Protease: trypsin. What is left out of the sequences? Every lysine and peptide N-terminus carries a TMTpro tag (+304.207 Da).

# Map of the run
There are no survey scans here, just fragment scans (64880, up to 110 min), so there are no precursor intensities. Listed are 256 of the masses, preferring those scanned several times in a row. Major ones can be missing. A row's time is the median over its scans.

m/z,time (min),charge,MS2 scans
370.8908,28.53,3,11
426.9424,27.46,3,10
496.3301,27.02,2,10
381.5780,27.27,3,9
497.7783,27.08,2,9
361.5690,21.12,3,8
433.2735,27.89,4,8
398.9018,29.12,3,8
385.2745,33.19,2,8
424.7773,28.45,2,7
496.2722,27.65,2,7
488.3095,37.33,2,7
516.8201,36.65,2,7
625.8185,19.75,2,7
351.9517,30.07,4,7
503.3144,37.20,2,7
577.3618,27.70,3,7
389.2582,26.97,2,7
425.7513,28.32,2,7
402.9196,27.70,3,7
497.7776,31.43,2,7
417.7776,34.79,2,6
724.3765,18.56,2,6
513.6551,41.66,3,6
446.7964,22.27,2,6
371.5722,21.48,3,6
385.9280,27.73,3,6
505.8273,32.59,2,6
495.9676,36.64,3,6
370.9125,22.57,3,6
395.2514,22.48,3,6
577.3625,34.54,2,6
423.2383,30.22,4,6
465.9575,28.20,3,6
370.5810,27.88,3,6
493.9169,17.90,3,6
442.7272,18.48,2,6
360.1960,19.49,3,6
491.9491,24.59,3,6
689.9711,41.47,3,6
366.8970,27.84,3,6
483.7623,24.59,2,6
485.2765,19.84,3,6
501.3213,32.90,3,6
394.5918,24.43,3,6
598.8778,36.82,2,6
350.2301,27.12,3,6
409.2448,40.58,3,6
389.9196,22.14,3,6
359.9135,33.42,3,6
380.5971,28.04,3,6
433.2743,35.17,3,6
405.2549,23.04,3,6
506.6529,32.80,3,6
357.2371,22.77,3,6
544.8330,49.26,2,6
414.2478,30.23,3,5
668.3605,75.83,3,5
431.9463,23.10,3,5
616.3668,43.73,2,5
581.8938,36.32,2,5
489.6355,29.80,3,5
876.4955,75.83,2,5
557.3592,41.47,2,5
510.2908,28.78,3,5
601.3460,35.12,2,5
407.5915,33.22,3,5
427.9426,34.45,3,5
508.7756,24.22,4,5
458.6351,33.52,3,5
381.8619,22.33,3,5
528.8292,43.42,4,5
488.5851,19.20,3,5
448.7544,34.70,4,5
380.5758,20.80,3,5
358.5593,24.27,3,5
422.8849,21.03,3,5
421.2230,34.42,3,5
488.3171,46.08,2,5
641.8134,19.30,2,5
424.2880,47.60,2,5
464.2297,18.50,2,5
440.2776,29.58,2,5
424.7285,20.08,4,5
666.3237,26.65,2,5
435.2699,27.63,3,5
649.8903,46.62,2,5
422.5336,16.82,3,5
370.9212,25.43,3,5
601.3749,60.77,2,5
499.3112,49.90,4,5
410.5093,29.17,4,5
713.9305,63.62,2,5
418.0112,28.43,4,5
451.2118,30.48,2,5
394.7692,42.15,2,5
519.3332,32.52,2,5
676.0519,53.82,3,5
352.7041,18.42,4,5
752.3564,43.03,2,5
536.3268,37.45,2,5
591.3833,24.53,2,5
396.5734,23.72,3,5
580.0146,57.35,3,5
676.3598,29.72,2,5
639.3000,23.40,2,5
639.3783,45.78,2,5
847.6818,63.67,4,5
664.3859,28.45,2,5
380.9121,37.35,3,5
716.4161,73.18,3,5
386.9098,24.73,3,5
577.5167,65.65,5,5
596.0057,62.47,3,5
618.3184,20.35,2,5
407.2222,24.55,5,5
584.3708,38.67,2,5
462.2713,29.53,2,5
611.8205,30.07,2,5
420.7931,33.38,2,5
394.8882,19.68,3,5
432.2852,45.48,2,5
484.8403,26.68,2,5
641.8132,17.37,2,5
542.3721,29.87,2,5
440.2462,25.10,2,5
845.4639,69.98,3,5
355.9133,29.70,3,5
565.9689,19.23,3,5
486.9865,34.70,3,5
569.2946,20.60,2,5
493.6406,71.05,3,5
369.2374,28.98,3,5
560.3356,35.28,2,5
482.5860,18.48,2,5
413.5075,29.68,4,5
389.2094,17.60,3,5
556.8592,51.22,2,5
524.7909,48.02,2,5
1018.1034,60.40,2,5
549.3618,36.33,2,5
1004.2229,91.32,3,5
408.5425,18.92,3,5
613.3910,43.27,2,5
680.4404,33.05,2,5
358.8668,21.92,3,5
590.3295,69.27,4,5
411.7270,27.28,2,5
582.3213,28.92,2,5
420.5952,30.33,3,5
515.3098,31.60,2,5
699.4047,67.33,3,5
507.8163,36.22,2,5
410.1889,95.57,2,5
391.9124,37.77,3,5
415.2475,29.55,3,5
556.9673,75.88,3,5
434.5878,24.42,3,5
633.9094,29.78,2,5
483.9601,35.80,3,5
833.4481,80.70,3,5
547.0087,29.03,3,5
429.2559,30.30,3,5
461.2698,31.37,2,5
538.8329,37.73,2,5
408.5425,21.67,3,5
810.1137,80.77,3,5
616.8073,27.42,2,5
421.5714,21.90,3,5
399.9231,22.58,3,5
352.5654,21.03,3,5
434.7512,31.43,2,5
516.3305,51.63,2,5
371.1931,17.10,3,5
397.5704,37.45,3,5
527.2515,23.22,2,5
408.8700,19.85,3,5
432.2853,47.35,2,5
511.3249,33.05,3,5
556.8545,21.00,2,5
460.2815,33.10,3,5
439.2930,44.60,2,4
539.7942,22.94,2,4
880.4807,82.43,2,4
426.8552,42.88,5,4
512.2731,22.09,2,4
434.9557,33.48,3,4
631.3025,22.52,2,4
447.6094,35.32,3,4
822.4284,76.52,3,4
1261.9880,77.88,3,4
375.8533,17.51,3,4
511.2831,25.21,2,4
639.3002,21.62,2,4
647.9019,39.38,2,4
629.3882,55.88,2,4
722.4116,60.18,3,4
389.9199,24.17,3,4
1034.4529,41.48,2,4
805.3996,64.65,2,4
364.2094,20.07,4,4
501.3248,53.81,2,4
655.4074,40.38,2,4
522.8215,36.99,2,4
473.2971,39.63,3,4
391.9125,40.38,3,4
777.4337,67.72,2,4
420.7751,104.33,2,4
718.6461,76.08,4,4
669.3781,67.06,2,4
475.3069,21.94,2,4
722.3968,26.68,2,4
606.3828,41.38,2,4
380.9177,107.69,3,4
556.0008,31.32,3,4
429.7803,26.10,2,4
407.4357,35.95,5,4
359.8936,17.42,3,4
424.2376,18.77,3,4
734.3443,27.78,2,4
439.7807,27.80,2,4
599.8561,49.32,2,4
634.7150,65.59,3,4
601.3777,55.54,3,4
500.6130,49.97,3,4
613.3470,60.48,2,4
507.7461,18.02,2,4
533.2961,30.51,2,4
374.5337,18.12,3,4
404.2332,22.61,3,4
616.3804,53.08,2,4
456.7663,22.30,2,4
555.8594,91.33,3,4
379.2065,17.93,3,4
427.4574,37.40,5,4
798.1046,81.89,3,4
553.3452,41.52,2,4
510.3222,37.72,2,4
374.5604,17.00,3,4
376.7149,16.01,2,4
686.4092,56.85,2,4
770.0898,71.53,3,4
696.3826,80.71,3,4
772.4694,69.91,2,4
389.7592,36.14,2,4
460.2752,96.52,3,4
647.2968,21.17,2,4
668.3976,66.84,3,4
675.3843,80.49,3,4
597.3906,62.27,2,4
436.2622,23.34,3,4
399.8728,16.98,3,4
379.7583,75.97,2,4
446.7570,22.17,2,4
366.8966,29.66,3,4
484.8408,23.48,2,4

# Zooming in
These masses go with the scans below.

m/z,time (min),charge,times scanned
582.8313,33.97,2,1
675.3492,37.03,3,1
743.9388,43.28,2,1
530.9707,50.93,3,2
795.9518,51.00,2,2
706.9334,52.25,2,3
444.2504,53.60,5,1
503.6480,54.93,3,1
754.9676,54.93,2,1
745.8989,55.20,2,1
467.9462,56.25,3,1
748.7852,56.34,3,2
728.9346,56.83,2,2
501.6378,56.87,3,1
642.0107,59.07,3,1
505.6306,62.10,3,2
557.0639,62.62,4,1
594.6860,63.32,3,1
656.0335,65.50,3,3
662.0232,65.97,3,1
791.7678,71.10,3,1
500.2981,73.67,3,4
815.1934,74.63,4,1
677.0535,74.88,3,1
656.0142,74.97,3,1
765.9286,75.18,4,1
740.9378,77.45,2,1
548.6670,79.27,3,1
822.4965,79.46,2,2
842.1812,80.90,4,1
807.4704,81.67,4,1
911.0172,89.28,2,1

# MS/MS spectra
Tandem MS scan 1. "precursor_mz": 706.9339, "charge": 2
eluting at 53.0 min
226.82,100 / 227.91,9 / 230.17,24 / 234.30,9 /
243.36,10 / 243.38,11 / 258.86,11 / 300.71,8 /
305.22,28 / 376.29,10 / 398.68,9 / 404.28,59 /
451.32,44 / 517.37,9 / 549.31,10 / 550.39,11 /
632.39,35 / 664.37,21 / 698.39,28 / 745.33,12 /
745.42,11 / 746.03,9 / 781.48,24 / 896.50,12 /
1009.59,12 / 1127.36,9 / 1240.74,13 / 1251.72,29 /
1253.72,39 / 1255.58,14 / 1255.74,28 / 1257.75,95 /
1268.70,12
Labelled peaks: y1 = 451.32; y2 = 550.39; y5 = 781.48; y6 = 896.50; y7 = 1009.59; b1 = 404.28; b2 = 517.37; b3 = 632.39; a1 = 376.29; intact tag = 305.22
Assignment: VIDGSSVK
Est. probability: 99%
Lower-ranked matches: none in contention

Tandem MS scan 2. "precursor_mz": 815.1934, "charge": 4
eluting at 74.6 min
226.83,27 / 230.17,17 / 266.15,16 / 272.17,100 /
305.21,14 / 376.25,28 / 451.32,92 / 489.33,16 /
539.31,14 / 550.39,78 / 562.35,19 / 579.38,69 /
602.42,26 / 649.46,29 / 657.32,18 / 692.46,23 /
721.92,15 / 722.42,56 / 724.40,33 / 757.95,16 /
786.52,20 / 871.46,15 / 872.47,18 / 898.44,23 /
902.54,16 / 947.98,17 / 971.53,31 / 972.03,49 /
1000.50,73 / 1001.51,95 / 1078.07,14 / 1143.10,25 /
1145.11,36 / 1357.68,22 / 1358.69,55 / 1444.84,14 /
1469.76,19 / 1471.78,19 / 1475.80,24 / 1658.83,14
Labelled peaks: y1 = 451.32; y2 = 579.38; y3 = 692.46; b2 = 489.33; b3 = 602.42; b8^2 = 757.95; b12^2 = 971.53; y2-NH3 = 562.35; intact tag = 305.21; b12^2+i = 972.03
Assignment: LALYEMGKDPTNPDGPEEIQK
Est. probability: 90%
Lower-ranked matches: none in contention
Likely co-fragmented peptide: AYGQFEPPALYDHVVK/3 at m/z 814.78, with b2 = 539.31; y2 = 550.39; y3 = 649.46; b4 = 724.40; y4 = 786.52; b5 = 871.46; b6 = 1000.50

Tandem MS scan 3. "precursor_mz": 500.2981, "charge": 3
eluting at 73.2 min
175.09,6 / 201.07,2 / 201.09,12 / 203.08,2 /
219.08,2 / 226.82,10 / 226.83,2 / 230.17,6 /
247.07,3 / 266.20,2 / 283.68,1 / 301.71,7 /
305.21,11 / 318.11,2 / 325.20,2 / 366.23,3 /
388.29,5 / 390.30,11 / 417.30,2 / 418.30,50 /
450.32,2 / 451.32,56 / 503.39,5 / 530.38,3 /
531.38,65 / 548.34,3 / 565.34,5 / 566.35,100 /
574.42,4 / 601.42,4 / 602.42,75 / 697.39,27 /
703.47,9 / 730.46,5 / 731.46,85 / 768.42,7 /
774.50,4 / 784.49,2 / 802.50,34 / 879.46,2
Labelled peaks: y1 = 451.32; y2 = 566.35; y2^2 = 283.68; y3 = 697.39; y4 = 768.42; b1 = 418.30; b2 = 531.38; b3 = 602.42; b4 = 731.46; b5 = 802.50; y2-H2O = 548.34; y5-H2O = 879.46; b5-H2O = 784.49; a1 = 390.30; a2 = 503.39; a3 = 574.42; a4 = 703.47; a5 = 774.50; internal AM-CO = 175.09; internal AE = 201.09; internal AM = 203.08; internal MD-CO = 219.08; internal MD = 247.07; internal AMD = 318.11; intact tag = 305.21
Assignment: LIAEAMDK
Est. probability: 99%
Lower-ranked matches: none in contention

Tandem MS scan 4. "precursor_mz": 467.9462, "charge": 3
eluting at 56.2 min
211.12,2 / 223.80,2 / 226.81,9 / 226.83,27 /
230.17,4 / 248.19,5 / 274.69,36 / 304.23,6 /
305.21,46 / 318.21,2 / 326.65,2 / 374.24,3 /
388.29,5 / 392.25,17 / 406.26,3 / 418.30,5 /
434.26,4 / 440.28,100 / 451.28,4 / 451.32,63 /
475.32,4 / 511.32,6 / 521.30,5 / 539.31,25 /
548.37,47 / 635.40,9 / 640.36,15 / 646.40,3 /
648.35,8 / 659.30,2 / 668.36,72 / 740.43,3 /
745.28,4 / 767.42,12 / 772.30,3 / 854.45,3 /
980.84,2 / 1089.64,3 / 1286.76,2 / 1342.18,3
Labelled peaks: y1 = 451.32; y2 = 548.37; y2^2 = 274.69; y3 = 635.40; y3^2 = 318.21; b1 = 418.30; b4 = 767.42; b5 = 854.45; intact tag = 305.21
Assignment: LEYGSPK
Est. probability: 90%
Lower-ranked matches: none in contention

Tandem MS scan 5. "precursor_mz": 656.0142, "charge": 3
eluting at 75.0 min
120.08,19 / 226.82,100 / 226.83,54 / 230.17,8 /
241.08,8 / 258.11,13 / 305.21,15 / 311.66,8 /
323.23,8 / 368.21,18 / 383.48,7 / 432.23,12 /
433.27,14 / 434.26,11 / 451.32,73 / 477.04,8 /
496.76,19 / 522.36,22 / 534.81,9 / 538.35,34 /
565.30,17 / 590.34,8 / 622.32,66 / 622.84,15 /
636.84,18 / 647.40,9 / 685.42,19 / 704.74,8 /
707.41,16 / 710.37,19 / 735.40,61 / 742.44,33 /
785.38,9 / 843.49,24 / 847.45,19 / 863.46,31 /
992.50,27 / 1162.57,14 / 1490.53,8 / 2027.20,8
Labelled peaks: y1 = 451.32; y2 = 538.35; y3 = 685.42; y4 = 742.44; y5 = 843.49; b1 = 434.26; b2 = 565.30; b3 = 622.32; b4 = 735.40; b5 = 863.46; b6 = 992.50; a4 = 707.41; internal QE = 258.11; Imm-F = 120.08; intact tag = 305.21
Assignment: EMGLQEMTGFSK
Est. probability: 99%
Lower-ranked matches: none in contention

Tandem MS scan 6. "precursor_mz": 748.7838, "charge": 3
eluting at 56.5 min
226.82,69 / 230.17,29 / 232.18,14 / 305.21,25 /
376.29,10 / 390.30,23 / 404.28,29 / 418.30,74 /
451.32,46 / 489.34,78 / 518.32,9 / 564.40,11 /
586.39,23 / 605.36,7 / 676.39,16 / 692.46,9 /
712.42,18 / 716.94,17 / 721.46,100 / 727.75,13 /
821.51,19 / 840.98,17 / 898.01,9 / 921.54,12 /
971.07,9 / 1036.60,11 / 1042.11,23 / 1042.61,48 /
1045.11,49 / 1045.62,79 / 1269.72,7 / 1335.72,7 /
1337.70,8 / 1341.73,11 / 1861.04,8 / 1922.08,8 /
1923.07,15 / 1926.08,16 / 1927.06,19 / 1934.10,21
Labelled peaks: y1 = 451.32; y2 = 564.40; y3 = 692.46; y4 = 821.51; b1 = 404.28; b2 = 518.32; b3 = 605.36; b8^2 = 712.42; b10^2 = 840.98; a1 = 376.29; intact tag = 305.21
Assignment: VNSALSKDEQIK
Est. probability: 99%
Lower-ranked matches: none in contention

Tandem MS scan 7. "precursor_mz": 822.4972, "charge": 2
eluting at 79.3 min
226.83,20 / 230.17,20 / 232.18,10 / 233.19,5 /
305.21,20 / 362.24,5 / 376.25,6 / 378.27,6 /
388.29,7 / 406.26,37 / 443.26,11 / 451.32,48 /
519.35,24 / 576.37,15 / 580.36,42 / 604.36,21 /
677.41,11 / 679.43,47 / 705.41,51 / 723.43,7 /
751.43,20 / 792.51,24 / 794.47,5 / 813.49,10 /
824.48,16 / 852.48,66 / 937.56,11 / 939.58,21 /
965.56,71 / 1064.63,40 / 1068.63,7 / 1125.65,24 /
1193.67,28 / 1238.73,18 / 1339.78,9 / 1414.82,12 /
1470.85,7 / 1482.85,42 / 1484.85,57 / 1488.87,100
Labelled peaks: y1 = 451.32; y2 = 580.36; y3 = 679.43; y4 = 792.51; y5 = 939.58; y6 = 1068.63; y7 = 1125.65; y8 = 1238.73; b1 = 406.26; b2 = 519.35; b3 = 576.37; b4 = 705.41; b5 = 852.48; b6 = 965.56; b7 = 1064.63; b8 = 1193.67; a1 = 378.27; a4 = 677.41; a5 = 824.48; a6 = 937.56; precursor-H2O^2 = 813.49; intact tag = 305.21
Assignment: TLGEFIVEK
Est. probability: 99%
Lower-ranked matches: none in contention

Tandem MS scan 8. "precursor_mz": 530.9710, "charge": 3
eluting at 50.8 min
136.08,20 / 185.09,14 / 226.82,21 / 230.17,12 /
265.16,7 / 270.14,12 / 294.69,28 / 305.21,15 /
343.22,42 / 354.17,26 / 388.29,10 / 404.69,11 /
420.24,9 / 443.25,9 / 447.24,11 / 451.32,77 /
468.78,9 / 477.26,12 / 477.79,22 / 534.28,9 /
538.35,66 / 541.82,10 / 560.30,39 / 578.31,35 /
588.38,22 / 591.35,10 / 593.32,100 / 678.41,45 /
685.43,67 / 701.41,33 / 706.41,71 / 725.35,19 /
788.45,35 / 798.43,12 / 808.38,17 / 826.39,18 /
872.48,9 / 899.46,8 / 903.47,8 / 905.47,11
Labelled peaks: y1 = 451.32; y2 = 538.35; y3 = 701.41; y4 = 788.45; y5^2 = 443.25; b4 = 593.32; b5 = 706.41; b7-H2O = 872.48; a5 = 678.41; internal PS = 185.09; Imm-Y = 136.08; intact tag = 305.21
Assignment: SSGGLPSYSK
Est. probability: 99%
Lower-ranked matches: none in contention
Likely co-fragmented peptide: DGTM[Oxidation]TLVGAPATPHK/4 at m/z 530.80, with b2 = 477.26; b3 = 578.31; y2 = 588.38; y3 = 685.43; b4 = 725.35; b5 = 826.39

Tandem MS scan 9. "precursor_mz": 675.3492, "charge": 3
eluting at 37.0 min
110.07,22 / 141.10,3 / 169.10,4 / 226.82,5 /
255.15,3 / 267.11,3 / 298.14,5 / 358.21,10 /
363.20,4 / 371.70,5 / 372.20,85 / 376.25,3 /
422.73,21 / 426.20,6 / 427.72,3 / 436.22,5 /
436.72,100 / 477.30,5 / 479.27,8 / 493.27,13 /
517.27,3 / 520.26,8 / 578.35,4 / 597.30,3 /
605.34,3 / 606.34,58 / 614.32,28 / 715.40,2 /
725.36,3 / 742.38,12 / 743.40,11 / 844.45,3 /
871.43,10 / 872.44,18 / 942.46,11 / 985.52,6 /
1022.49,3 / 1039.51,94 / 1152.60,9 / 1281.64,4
Labelled peaks: y5 = 517.27; y6 = 614.32; y7 = 742.38; y8 = 871.43; y9 = 942.46; y10 = 1039.51; y10^2 = 520.26; y11 = 1152.60; y12 = 1281.64; b1 = 376.25; b2 = 477.30; b3 = 606.34; b4 = 743.40; b4^2 = 372.20; b5 = 872.44; b5^2 = 436.72; b6 = 985.52; b6^2 = 493.27; y2-NH3 = 255.15; y6-NH3 = 597.30; y7-NH3 = 725.36; y10-NH3 = 1022.49; b4-H2O^2 = 363.20; b5-H2O^2 = 427.72; a3 = 578.35; a4 = 715.40; a5 = 844.45; internal PA-CO = 141.10; internal PA = 169.10; internal EH = 267.11; internal PAE = 298.14; internal PAEQ = 426.20; Imm-H = 110.07
Assignment: ATEHEIPAEQPGTSPR
Est. probability: 99%
Lower-ranked matches: none in contention

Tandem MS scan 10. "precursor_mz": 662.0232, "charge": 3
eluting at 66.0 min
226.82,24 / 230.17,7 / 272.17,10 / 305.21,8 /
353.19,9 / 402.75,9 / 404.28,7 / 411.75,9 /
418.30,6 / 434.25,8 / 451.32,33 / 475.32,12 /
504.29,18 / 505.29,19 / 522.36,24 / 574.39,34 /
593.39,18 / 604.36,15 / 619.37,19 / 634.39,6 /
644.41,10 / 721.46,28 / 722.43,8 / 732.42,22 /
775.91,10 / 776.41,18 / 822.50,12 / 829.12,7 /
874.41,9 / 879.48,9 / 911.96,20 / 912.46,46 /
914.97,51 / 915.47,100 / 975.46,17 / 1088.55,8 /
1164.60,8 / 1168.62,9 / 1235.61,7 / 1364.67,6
Labelled peaks: y2 = 272.17; y5^2 = 353.19; y13^2 = 775.91; b1 = 434.25; b2 = 505.29; b3 = 604.36; b4 = 732.42; b5 = 879.48; y7-NH3 = 874.41; y8-NH3 = 975.46; y9-NH3 = 1088.55; y10-NH3 = 1235.61; intact tag = 305.21; y13^2+i = 776.41
Assignment: EAVQFLTGEYRNPR
Est. probability: 99%
Lower-ranked matches: none in contention

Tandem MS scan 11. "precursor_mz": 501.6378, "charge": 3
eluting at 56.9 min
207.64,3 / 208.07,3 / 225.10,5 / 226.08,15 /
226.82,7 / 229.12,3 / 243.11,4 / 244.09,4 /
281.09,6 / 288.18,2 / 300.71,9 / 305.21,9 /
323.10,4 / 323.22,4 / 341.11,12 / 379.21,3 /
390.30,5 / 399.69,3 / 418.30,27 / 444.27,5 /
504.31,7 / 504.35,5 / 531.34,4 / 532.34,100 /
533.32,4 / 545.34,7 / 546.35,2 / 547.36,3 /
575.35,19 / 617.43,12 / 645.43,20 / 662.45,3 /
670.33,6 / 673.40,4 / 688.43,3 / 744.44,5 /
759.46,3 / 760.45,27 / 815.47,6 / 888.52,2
Labelled peaks: y5 = 545.34; y6 = 673.40; y7 = 744.44; y8 = 815.47; b2 = 504.31; b3 = 575.35; b4 = 688.43; b5 = 759.46; intact tag = 305.21
Assignment: AQALAAQGITVR
Est. probability: 90%
Lower-ranked matches: none in contention

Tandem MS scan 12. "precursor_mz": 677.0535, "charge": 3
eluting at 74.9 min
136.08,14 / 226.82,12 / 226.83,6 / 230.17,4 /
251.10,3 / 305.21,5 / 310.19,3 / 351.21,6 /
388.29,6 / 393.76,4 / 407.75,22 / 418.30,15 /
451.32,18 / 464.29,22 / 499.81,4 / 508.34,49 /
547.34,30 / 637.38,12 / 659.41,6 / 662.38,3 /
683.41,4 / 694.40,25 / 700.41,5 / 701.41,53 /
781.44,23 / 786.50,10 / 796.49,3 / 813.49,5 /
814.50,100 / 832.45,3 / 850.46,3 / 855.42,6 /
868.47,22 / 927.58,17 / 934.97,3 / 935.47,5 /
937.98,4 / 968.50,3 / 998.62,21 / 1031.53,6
Labelled peaks: y1 = 451.32; y2 = 508.34; y3 = 637.38; y4 = 694.40; y5 = 781.44; y6 = 868.47; y7 = 1031.53; b1 = 418.30; b2 = 547.34; b4 = 701.41; b5 = 814.50; b6 = 927.58; b7 = 998.62; y3-H2O^2 = 310.19; y6-H2O = 850.46; b4-H2O = 683.41; b5-H2O = 796.49; a5 = 786.50; internal YS = 251.10; Imm-Y = 136.08; intact tag = 305.21
Assignment: IEPGLLAYSSGEGK
Est. probability: 99%
Lower-ranked matches: none in contention

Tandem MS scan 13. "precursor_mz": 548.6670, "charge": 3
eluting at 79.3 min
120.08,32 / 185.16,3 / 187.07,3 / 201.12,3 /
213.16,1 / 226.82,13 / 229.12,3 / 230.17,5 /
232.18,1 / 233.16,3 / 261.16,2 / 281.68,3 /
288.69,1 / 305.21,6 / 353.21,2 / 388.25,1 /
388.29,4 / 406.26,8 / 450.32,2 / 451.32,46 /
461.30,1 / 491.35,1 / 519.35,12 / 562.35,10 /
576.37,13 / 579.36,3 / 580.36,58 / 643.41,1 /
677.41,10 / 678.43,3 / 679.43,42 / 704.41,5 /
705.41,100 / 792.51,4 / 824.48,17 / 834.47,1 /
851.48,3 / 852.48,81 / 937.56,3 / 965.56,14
The same neutral mass as scan 7, in a different charge state and at about the same time. Recurring here: scan 7's b3, b4, b5, b6, y1, y2, y3 and y4.
Labelled peaks: y1 = 451.32; y2 = 580.36; y3 = 679.43; y4 = 792.51; b1 = 406.26; b2 = 519.35; b3 = 576.37; b4 = 705.41; b5 = 852.48; b6 = 965.56; y2-H2O = 562.35; y2-H2O^2 = 281.68; b5-H2O = 834.47; a2 = 491.35; a4 = 677.41; a5 = 824.48; a6 = 937.56; internal IV-CO = 185.16; internal GE = 187.07; internal VE-CO = 201.12; internal IV = 213.16; internal VE = 229.12; internal FI-CO = 233.16; internal FI = 261.16; Imm-F = 120.08; intact tag = 305.21
Assignment: TLGEFIVEK
Est. probability: 99%
Lower-ranked matches: none in contention

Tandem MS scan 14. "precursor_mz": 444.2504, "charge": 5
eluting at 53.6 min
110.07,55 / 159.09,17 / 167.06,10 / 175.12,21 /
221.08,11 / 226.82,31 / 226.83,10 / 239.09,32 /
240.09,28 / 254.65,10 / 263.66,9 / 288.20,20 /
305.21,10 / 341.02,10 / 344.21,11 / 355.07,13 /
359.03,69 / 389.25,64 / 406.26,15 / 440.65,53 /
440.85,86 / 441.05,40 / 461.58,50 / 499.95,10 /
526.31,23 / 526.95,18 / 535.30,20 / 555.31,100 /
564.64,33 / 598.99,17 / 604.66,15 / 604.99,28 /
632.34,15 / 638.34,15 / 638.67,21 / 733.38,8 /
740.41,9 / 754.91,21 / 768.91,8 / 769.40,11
Labelled peaks: y1 = 175.12; y2 = 288.20; y3 = 389.25; y4 = 526.31; y4^2 = 263.66; y14^3 = 604.66; b1 = 406.26; b2 = 535.30; b8^3 = 461.58; b10^3 = 526.95; b11^3 = 564.64; y4-H2O^2 = 254.65; y12-NH3^2 = 740.41; precursor-H2O^5 = 440.65; precursor-NH3^5 = 440.85; Imm-H = 110.07; Imm-W = 159.09; intact tag = 305.21; precursor-NH3^5+i = 441.05; y14^3+i = 604.99
Assignment: TEWYREGRVPLHTLR
Est. probability: 99%
Lower-ranked matches: none in contention

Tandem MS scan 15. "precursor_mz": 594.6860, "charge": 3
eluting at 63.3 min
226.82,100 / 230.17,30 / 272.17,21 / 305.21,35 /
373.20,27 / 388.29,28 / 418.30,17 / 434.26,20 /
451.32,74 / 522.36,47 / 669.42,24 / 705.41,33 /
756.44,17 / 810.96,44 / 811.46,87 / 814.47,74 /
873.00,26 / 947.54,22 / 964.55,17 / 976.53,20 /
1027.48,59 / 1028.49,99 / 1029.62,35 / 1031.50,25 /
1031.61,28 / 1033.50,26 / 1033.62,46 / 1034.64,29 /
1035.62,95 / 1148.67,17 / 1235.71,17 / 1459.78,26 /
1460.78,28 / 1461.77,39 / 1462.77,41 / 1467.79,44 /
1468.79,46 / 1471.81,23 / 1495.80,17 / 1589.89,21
Labelled peaks: y2 = 272.17; y5 = 964.55; y7 = 1148.67; y8 = 1235.71; b1 = 434.26; b4 = 705.41; b6 = 947.54; intact tag = 305.21
Assignment: ELSALEMKPR
Est. probability: 90%
Lower-ranked matches: none in contention

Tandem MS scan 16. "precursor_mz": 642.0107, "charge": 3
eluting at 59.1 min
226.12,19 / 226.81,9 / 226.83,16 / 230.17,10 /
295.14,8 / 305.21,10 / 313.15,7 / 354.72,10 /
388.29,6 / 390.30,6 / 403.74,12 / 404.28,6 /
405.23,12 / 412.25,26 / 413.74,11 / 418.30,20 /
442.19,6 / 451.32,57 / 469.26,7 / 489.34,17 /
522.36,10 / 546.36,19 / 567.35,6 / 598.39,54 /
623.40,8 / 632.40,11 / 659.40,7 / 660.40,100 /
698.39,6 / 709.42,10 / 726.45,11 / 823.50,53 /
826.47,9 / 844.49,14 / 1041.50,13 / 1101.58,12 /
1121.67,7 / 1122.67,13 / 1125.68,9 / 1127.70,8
Labelled peaks: y1 = 451.32; y2 = 522.36; y3 = 623.40; b1 = 404.28; b2 = 567.35; b3 = 698.39; b7 = 1041.50; intact tag = 305.21
Assignment: VYMGNGDIM[Oxidation]TAK
Est. probability: 99%
Lower-ranked matches: none in contention
Likely co-fragmented peptide: LAGNPSQEPQFK/3 at m/z 642.03, with b2 = 489.34; b3 = 546.36; y2 = 598.39; b4 = 660.40; y3 = 726.45; y4 = 823.50; b6 = 844.49; b8 = 1101.58

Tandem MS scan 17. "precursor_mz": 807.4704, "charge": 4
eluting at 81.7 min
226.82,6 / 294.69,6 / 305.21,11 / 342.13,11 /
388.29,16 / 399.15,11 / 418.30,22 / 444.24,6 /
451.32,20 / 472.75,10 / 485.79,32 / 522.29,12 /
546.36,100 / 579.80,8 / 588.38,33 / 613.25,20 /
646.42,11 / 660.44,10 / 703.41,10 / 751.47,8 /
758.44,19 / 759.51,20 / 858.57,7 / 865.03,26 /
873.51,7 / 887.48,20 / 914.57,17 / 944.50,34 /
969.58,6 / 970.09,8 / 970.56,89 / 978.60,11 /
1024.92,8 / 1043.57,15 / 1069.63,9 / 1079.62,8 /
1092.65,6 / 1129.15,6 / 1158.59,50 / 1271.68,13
Labelled peaks: y1 = 451.32; y2 = 588.38; y2^2 = 294.69; y3 = 703.41; y5 = 873.51; y6 = 970.56; y6^2 = 485.79; y7 = 1069.63; y8^2 = 751.47; y10^2 = 865.03; y11^2 = 914.57; y12^2 = 978.60; y14^2 = 1092.65; b1 = 418.30; b2 = 546.36; b4 = 758.44; b5 = 887.48; b6 = 944.50; b7 = 1043.57; b8 = 1158.59; b9 = 1271.68; b14^2 = 1079.62; b15^2 = 1129.15; y12-NH3^2 = 970.09; internal PDE = 342.13; internal PDEG = 399.15; internal PDEGVD = 613.25; internal NKV = 646.42; internal LNK = 660.44; internal VLNK = 759.51; intact tag = 305.21
Assignment: LQPDEGVDIQVLNKVPGLDHK
Est. probability: 99%
Lower-ranked matches: none in contention

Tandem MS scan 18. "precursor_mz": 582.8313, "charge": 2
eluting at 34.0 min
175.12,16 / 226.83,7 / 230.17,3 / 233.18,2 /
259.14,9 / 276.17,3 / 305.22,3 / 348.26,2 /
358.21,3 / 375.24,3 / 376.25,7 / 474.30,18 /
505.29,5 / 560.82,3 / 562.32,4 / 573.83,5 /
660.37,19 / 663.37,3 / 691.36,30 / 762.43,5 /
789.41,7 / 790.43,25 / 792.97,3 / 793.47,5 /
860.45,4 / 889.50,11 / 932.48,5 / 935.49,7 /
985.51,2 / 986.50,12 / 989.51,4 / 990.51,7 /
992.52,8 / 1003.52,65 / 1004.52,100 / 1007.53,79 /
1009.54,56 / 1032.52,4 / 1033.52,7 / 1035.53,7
Labelled peaks: y1 = 175.12; y2 = 276.17; y3 = 375.24; y4 = 474.30; y6 = 660.37; y7 = 789.41; b1 = 376.25; b2 = 505.29; b3 = 562.32; b4 = 691.36; b5 = 790.43; b6 = 889.50; y2-NH3 = 259.14; y3-NH3 = 358.21; a1 = 348.26; a4 = 663.37; a5 = 762.43; precursor-H2O^2 = 573.83; intact tag = 305.22
Assignment: AEGEVVTR
Est. probability: 99%
Lower-ranked matches: none in contention

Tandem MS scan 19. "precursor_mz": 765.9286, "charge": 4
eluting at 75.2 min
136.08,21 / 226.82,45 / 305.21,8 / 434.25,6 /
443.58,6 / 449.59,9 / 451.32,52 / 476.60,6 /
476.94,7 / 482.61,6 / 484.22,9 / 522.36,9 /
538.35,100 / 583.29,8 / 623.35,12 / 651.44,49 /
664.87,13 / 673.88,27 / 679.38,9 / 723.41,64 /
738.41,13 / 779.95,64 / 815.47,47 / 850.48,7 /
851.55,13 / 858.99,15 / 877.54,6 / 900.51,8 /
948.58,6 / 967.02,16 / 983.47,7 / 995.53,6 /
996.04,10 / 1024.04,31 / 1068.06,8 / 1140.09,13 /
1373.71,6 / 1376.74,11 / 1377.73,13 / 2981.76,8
Labelled peaks: y1 = 451.32; y2 = 538.35; y3 = 651.44; y5 = 851.55; b5^2 = 623.35; b6^2 = 673.88; b7^2 = 723.41; b8^2 = 779.95; b9^2 = 815.47; b10^2 = 858.99; b12^2 = 967.02; b13^2 = 995.53; b14^2 = 1024.04; b6-H2O^2 = 664.87; b10-NH3^2 = 850.48; b11-H2O^2 = 900.51; b16-H2O^2 = 1140.09; Imm-Y = 136.08; intact tag = 305.21
Assignment: YSKEETVLASTDGGYSLISK
Est. probability: 99%
Lower-ranked matches: none in contention

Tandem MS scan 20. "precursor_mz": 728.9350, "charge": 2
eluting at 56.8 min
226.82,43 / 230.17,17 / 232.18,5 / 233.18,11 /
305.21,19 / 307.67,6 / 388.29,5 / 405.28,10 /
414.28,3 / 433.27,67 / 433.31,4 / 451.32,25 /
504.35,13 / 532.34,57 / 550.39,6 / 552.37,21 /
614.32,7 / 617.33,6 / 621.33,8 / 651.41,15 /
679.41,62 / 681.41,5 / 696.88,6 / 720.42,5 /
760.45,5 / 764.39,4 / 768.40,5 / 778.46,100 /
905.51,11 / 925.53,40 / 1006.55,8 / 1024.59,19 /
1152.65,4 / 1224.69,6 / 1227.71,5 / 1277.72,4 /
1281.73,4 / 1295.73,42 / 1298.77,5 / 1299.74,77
Labelled peaks: y1 = 451.32; y2 = 552.37; y3 = 681.41; y4 = 778.46; y5 = 925.53; y6 = 1024.59; b1 = 433.27; b2 = 532.34; b3 = 679.41; b5 = 905.51; b6 = 1006.55; y1-H2O = 433.31; y4-H2O = 760.45; a1 = 405.28; a2 = 504.35; a3 = 651.41; precursor-NH3^2 = 720.42; intact tag = 305.21
Assignment: QVFPETK
Est. probability: 99%
Lower-ranked matches: none in contention

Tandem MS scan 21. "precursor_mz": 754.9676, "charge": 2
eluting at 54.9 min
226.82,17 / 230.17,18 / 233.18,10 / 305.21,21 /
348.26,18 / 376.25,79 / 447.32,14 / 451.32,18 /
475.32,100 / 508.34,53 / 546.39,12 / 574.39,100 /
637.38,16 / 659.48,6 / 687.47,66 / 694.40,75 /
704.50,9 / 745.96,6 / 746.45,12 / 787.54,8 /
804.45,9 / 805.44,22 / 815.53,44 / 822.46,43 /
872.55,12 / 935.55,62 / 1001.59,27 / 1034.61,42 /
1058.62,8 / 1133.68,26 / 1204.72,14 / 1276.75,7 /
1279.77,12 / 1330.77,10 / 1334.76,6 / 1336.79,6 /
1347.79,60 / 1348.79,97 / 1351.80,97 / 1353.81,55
Labelled peaks: y1 = 451.32; y2 = 508.34; y3 = 637.38; y4 = 694.40; y5 = 822.46; y6 = 935.55; y7 = 1034.61; y8 = 1133.68; b1 = 376.25; b2 = 475.32; b3 = 574.39; b4 = 687.47; b5 = 815.53; b6 = 872.55; b7 = 1001.59; b8 = 1058.62; y5-H2O = 804.45; y5-NH3 = 805.44; a1 = 348.26; a2 = 447.32; a3 = 546.39; a4 = 659.48; a5 = 787.54; precursor-H2O^2 = 745.96; precursor-NH3^2 = 746.45; intact tag = 305.21
Assignment: AVVLQGEGK
Est. probability: 99%
Lower-ranked matches: none in contention

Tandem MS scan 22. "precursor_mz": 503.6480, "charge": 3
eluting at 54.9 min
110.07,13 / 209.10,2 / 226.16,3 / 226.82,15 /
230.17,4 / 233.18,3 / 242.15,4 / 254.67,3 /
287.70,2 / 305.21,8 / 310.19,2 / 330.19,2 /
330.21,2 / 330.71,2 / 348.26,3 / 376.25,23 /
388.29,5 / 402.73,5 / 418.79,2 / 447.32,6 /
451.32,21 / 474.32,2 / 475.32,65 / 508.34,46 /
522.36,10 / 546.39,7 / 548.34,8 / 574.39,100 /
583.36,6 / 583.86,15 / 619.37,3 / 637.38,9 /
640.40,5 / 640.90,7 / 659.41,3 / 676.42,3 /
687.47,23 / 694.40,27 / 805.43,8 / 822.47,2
Same neutral mass as scan 21, at another charge and at about the same time. The peaks in common include that scan's b2, b3, b4, y1, y2, y3, y4 and y5.
Labelled peaks: y1 = 451.32; y1^2 = 226.16; y2 = 508.34; y2^2 = 254.67; y3 = 637.38; y4 = 694.40; y5 = 822.47; b1 = 376.25; b2 = 475.32; b3 = 574.39; b4 = 687.47; y3-H2O = 619.37; y3-H2O^2 = 310.19; y5-NH3 = 805.43; y5-H2O^2 = 402.73; a1 = 348.26; a2 = 447.32; a3 = 546.39; internal LQ = 242.15; intact tag = 305.21
Assignment: AVVLQGEGK
Est. probability: 99%
Lower-ranked matches: none in contention

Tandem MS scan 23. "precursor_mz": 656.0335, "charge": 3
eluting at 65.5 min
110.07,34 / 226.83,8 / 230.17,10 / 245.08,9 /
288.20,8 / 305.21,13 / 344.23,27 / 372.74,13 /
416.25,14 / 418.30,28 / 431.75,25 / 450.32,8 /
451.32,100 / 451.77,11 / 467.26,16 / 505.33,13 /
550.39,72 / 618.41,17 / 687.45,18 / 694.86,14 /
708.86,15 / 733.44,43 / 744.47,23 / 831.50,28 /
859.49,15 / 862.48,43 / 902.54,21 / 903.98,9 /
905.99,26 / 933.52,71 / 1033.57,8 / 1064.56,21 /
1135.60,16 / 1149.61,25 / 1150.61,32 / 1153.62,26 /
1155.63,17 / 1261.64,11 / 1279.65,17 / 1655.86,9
Labelled peaks: y1 = 451.32; y2 = 550.39; y3 = 687.45; y3^2 = 344.23; y4 = 744.47; y4^2 = 372.74; y5 = 831.50; y5^2 = 416.25; y6 = 902.54; y6^2 = 451.77; y7 = 1033.57; b1 = 418.30; b2 = 505.33; b3 = 618.41; b4 = 733.44; b5 = 862.48; b6 = 933.52; b7 = 1064.56; b8 = 1135.60; b10 = 1279.65; b11^2 = 708.86; b10-H2O = 1261.64; internal DE = 245.08; Imm-H = 110.07; intact tag = 305.21
Assignment: ISLDEAMASGHVK
Est. probability: 99%
Lower-ranked matches: none in contention

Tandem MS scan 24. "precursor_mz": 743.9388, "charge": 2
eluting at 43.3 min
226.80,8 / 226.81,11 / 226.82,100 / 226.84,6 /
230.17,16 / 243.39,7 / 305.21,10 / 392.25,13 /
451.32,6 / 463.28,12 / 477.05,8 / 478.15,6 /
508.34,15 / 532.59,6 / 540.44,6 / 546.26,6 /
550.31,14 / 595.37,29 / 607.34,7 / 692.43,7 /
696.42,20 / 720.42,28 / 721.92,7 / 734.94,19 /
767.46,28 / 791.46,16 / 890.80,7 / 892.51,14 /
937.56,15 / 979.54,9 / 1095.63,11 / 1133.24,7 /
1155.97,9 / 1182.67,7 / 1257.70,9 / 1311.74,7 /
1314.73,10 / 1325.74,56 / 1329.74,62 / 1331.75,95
Labelled peaks: y1 = 451.32; y2 = 508.34; y3 = 595.37; y4 = 696.42; y5 = 767.46; y7 = 937.56; y9 = 1095.63; b1 = 392.25; b2 = 463.28; b3 = 550.31; b4 = 607.34; b5 = 720.42; b6 = 791.46; b7 = 892.51; b8 = 979.54; a5 = 692.43; precursor-H2O^2 = 734.94; intact tag = 305.21
Assignment: SASGLATSGK
Est. probability: 99%
Lower-ranked matches: none in contention

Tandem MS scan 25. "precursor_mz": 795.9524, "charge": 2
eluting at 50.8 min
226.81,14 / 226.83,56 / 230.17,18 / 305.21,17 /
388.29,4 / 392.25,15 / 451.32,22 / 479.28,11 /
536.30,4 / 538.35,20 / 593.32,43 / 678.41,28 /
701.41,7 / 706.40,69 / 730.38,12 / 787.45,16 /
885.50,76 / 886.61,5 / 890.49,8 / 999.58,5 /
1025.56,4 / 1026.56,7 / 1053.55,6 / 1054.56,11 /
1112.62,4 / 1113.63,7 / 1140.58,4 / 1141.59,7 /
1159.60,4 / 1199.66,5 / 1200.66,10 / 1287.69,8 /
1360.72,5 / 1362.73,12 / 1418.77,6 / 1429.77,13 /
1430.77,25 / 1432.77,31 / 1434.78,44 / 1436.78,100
Same neutral mass as scan 8, in a different charge state and at about the same time. Shared peaks include scan 8's b4, b5, y1, y2 and y3.
Labelled peaks: y1 = 451.32; y2 = 538.35; y3 = 701.41; y5 = 885.50; y8 = 1112.62; y9 = 1199.66; b1 = 392.25; b2 = 479.28; b3 = 536.30; b4 = 593.32; b5 = 706.40; b7 = 890.49; b8 = 1053.55; b9 = 1140.58; a5 = 678.41; a8 = 1025.56; intact tag = 305.21
Assignment: SSGGLPSYSK
Est. probability: 99%
Lower-ranked matches: none in contention

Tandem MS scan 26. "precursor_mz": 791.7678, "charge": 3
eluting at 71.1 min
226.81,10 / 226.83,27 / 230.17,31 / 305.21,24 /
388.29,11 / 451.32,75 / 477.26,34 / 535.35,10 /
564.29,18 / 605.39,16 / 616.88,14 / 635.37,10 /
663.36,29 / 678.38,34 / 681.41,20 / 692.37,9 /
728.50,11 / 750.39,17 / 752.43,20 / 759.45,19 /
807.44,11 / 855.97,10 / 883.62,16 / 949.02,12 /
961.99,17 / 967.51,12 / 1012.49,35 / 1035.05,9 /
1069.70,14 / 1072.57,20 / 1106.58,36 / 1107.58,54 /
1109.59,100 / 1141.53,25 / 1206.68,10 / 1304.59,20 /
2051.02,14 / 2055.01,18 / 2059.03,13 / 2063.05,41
Labelled peaks: y1 = 451.32; y2 = 883.62; y3 = 1069.70; y3^2 = 535.35; y4^2 = 616.88; y5^2 = 681.41; y8^2 = 855.97; y10^2 = 949.02; b2 = 477.26; b3 = 564.29; b4 = 663.36; b5 = 750.39; b7 = 1012.49; b8 = 1141.53; b9 = 1304.59; b11^2 = 961.99; a4 = 635.37; intact tag = 305.21
Assignment: GDSVSFDEYWKK
Est. probability: 99%
Lower-ranked matches: none in contention

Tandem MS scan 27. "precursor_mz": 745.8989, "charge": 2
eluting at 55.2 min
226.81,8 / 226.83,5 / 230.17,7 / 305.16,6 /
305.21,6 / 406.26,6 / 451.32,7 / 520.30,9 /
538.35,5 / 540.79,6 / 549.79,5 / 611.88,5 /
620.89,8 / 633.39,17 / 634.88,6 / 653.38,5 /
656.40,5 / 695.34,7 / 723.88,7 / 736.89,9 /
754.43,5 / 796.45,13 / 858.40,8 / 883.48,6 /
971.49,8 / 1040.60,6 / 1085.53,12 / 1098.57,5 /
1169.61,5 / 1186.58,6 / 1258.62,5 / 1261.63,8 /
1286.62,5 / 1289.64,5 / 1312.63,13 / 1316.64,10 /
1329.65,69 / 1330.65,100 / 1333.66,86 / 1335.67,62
Labelled peaks: y6 = 695.34; y7 = 858.40; y8 = 971.49; y9 = 1085.53; b1 = 406.26; b2 = 520.30; b3 = 633.39; b4 = 796.45; b5 = 883.48; b7 = 1098.57; b8 = 1169.61; y2-NH3 = 305.16; precursor-H2O^2 = 736.89; intact tag = 305.21
Assignment: TNLYSNTAFR
Est. probability: 99%
Lower-ranked matches: none in contention

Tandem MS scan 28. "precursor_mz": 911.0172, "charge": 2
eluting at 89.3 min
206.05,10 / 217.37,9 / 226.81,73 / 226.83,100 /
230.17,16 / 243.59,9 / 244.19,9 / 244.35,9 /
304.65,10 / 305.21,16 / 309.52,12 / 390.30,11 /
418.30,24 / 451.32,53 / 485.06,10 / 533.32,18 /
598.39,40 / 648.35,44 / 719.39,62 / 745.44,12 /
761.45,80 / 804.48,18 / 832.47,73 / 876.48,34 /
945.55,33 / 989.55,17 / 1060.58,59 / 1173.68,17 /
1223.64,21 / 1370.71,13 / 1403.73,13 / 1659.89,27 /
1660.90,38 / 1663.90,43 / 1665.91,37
Labelled peaks: y1 = 451.32; y2 = 598.39; y3 = 761.45; y4 = 876.48; y5 = 989.55; y7 = 1173.68; y9 = 1403.73; b1 = 418.30; b2 = 533.32; b3 = 648.35; b4 = 719.39; b5 = 832.47; b6 = 945.55; b7 = 1060.58; b8 = 1223.64; b9 = 1370.71; a1 = 390.30; a5 = 804.48; intact tag = 305.21
Assignment: LDDAIIDYFK
Est. probability: 99%
Lower-ranked matches: none in contention

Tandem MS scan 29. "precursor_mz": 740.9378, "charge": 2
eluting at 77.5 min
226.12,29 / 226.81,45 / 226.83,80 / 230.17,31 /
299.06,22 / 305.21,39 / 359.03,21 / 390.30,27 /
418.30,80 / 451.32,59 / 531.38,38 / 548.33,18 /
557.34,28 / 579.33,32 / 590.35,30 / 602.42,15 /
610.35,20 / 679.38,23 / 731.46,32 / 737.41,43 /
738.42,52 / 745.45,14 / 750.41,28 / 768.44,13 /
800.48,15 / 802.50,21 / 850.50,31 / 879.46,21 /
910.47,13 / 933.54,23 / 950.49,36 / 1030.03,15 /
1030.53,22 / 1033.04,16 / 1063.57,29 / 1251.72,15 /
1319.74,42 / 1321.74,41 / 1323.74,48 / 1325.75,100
Against scan 3, the neutral mass is about 18.01 Da lighter. Recurring here: that scan's b1, b2, b3, b4, b5 and y1. Shifted by that mass: scan 3's y2 to 548.33, y3 to 679.38, y4 to 750.41.
Labelled peaks: y1 = 451.32; y2 = 548.33; y3 = 679.38; y4 = 750.41; y5 = 879.46; y6 = 950.49; y7 = 1063.57; b1 = 418.30; b2 = 531.38; b3 = 602.42; b4 = 731.46; b5 = 802.50; b6 = 933.54; a1 = 390.30; intact tag = 305.21
Assignment: LIAEAMD[Dehydrated]K
Est. probability: 90%
Lower-ranked matches: none in contention

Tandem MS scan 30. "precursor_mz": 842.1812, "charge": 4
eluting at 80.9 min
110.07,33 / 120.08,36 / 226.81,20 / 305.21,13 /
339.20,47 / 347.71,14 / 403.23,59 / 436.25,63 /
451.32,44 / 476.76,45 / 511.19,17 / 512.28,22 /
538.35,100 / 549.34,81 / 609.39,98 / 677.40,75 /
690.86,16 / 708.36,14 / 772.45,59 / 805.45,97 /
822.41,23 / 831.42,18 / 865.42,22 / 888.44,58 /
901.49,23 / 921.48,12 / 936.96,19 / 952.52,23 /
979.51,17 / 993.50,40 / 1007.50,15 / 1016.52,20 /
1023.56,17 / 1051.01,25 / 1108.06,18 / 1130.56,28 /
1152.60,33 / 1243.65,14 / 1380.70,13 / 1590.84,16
Labelled peaks: y1 = 451.32; y2 = 538.35; y3 = 609.39; y4 = 772.45; y5 = 901.49; y6 = 1016.52; y7 = 1130.56; y8 = 1243.65; y9 = 1380.70; y9^2 = 690.86; y11 = 1590.84; y13^2 = 921.48; y15^2 = 1007.50; y16^2 = 1051.01; b1 = 436.25; b2 = 549.34; b3 = 677.40; b4 = 805.45; b5 = 952.52; b6 = 1023.56; b7 = 1152.60; b12^2 = 831.42; b13^2 = 888.44; b14^2 = 936.96; b15^2 = 993.50; b16^3 = 708.36; b19^3 = 822.41; b20^3 = 865.42; Imm-H = 110.07; Imm-F = 120.08; intact tag = 305.21
Assignment: MIQQFAELSGDHNPIHLNDEYASK
Est. probability: 99%
Lower-ranked matches: none in contention

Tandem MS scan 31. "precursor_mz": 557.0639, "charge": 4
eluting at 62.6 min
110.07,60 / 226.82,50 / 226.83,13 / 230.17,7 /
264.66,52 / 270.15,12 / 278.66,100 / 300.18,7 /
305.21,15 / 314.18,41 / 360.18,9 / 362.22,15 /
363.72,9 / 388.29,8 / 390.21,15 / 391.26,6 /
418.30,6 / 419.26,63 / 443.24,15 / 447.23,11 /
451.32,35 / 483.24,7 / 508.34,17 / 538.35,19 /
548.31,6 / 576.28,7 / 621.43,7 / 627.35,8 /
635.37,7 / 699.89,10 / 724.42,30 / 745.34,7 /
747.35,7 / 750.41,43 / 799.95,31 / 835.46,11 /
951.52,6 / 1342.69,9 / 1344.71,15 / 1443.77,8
Labelled peaks: y7^2 = 635.37; y8^2 = 699.89; y9^2 = 750.41; y10^2 = 799.95; y11^2 = 835.46; b1 = 419.26; b2^2 = 278.66; b3 = 627.35; b3^2 = 314.18; b4^2 = 363.72; b2-NH3^2 = 270.15; a1 = 391.26; Imm-H = 110.07; intact tag = 305.21
Assignment: NHAVTEEIKYWAR
Est. probability: 99%
Lower-ranked matches: none in contention

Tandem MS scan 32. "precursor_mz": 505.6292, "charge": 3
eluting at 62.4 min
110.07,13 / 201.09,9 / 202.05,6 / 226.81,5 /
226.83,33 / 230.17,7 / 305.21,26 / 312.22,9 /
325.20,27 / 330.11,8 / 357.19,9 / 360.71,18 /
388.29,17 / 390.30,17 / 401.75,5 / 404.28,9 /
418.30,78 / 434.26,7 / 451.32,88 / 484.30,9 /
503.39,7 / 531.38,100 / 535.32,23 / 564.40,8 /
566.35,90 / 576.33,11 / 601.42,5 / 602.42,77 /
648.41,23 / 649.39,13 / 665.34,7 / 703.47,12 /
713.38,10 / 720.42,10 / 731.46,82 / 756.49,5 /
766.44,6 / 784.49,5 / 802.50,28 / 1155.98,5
Relative to scan 3, this peptide measures about 15.99 Da heavier. Shared peaks include scan 3's b1, b2, b3, b4, b5, y1 and y2. Shifted by that mass: scan 3's y3 to 713.38.
Labelled peaks: y1 = 451.32; y2 = 566.35; y3 = 713.38; y3^2 = 357.19; b1 = 418.30; b2 = 531.38; b3 = 602.42; b4 = 731.46; b5 = 802.50; y3-CH4SO = 649.39; y3-CH4SO^2 = 325.20; y4-CH4SO = 720.42; b5-H2O = 784.49; a1 = 390.30; a2 = 503.39; a4 = 703.47; precursor-CH4SO^3 = 484.30; internal AE = 201.09; intact tag = 305.21
Assignment: LIAEAM[Oxidation]DK
Est. probability: 99%
Lower-ranked matches: none in contention

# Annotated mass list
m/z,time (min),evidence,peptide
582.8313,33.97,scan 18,AEGEVVTR
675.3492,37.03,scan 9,ATEHEIPAEQPGTSPR
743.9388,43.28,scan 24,SASGLATSGK
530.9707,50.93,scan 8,SSGGLPSYSK
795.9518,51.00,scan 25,SSGGLPSYSK
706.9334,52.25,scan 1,VIDGSSVK
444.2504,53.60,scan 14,TEWYREGRVPLHTLR
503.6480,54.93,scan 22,AVVLQGEGK
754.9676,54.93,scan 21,AVVLQGEGK
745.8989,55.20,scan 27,TNLYSNTAFR
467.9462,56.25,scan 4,LEYGSPK
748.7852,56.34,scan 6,VNSALSKDEQIK
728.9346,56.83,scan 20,QVFPETK
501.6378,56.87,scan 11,AQALAAQGITVR
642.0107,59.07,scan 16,VYMGNGDIM[Oxidation]TAK
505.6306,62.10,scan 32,LIAEAM[Oxidation]DK
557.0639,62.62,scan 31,NHAVTEEIKYWAR
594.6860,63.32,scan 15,ELSALEMKPR
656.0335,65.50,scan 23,ISLDEAMASGHVK
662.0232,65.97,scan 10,EAVQFLTGEYRNPR
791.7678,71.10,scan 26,GDSVSFDEYWKK
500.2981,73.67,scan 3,LIAEAMDK
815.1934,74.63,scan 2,LALYEMGKDPTNPDGPEEIQK
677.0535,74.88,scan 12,IEPGLLAYSSGEGK
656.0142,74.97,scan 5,EMGLQEMTGFSK
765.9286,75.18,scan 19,YSKEETVLASTDGGYSLISK
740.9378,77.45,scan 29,LIAEAMD[Dehydrated]K
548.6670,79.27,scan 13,TLGEFIVEK
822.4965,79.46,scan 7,TLGEFIVEK
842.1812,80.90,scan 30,MIQQFAELSGDHNPIHLNDEYASK
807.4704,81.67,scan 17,LQPDEGVDIQVLNKVPGLDHK
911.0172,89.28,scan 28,LDDAIIDYFK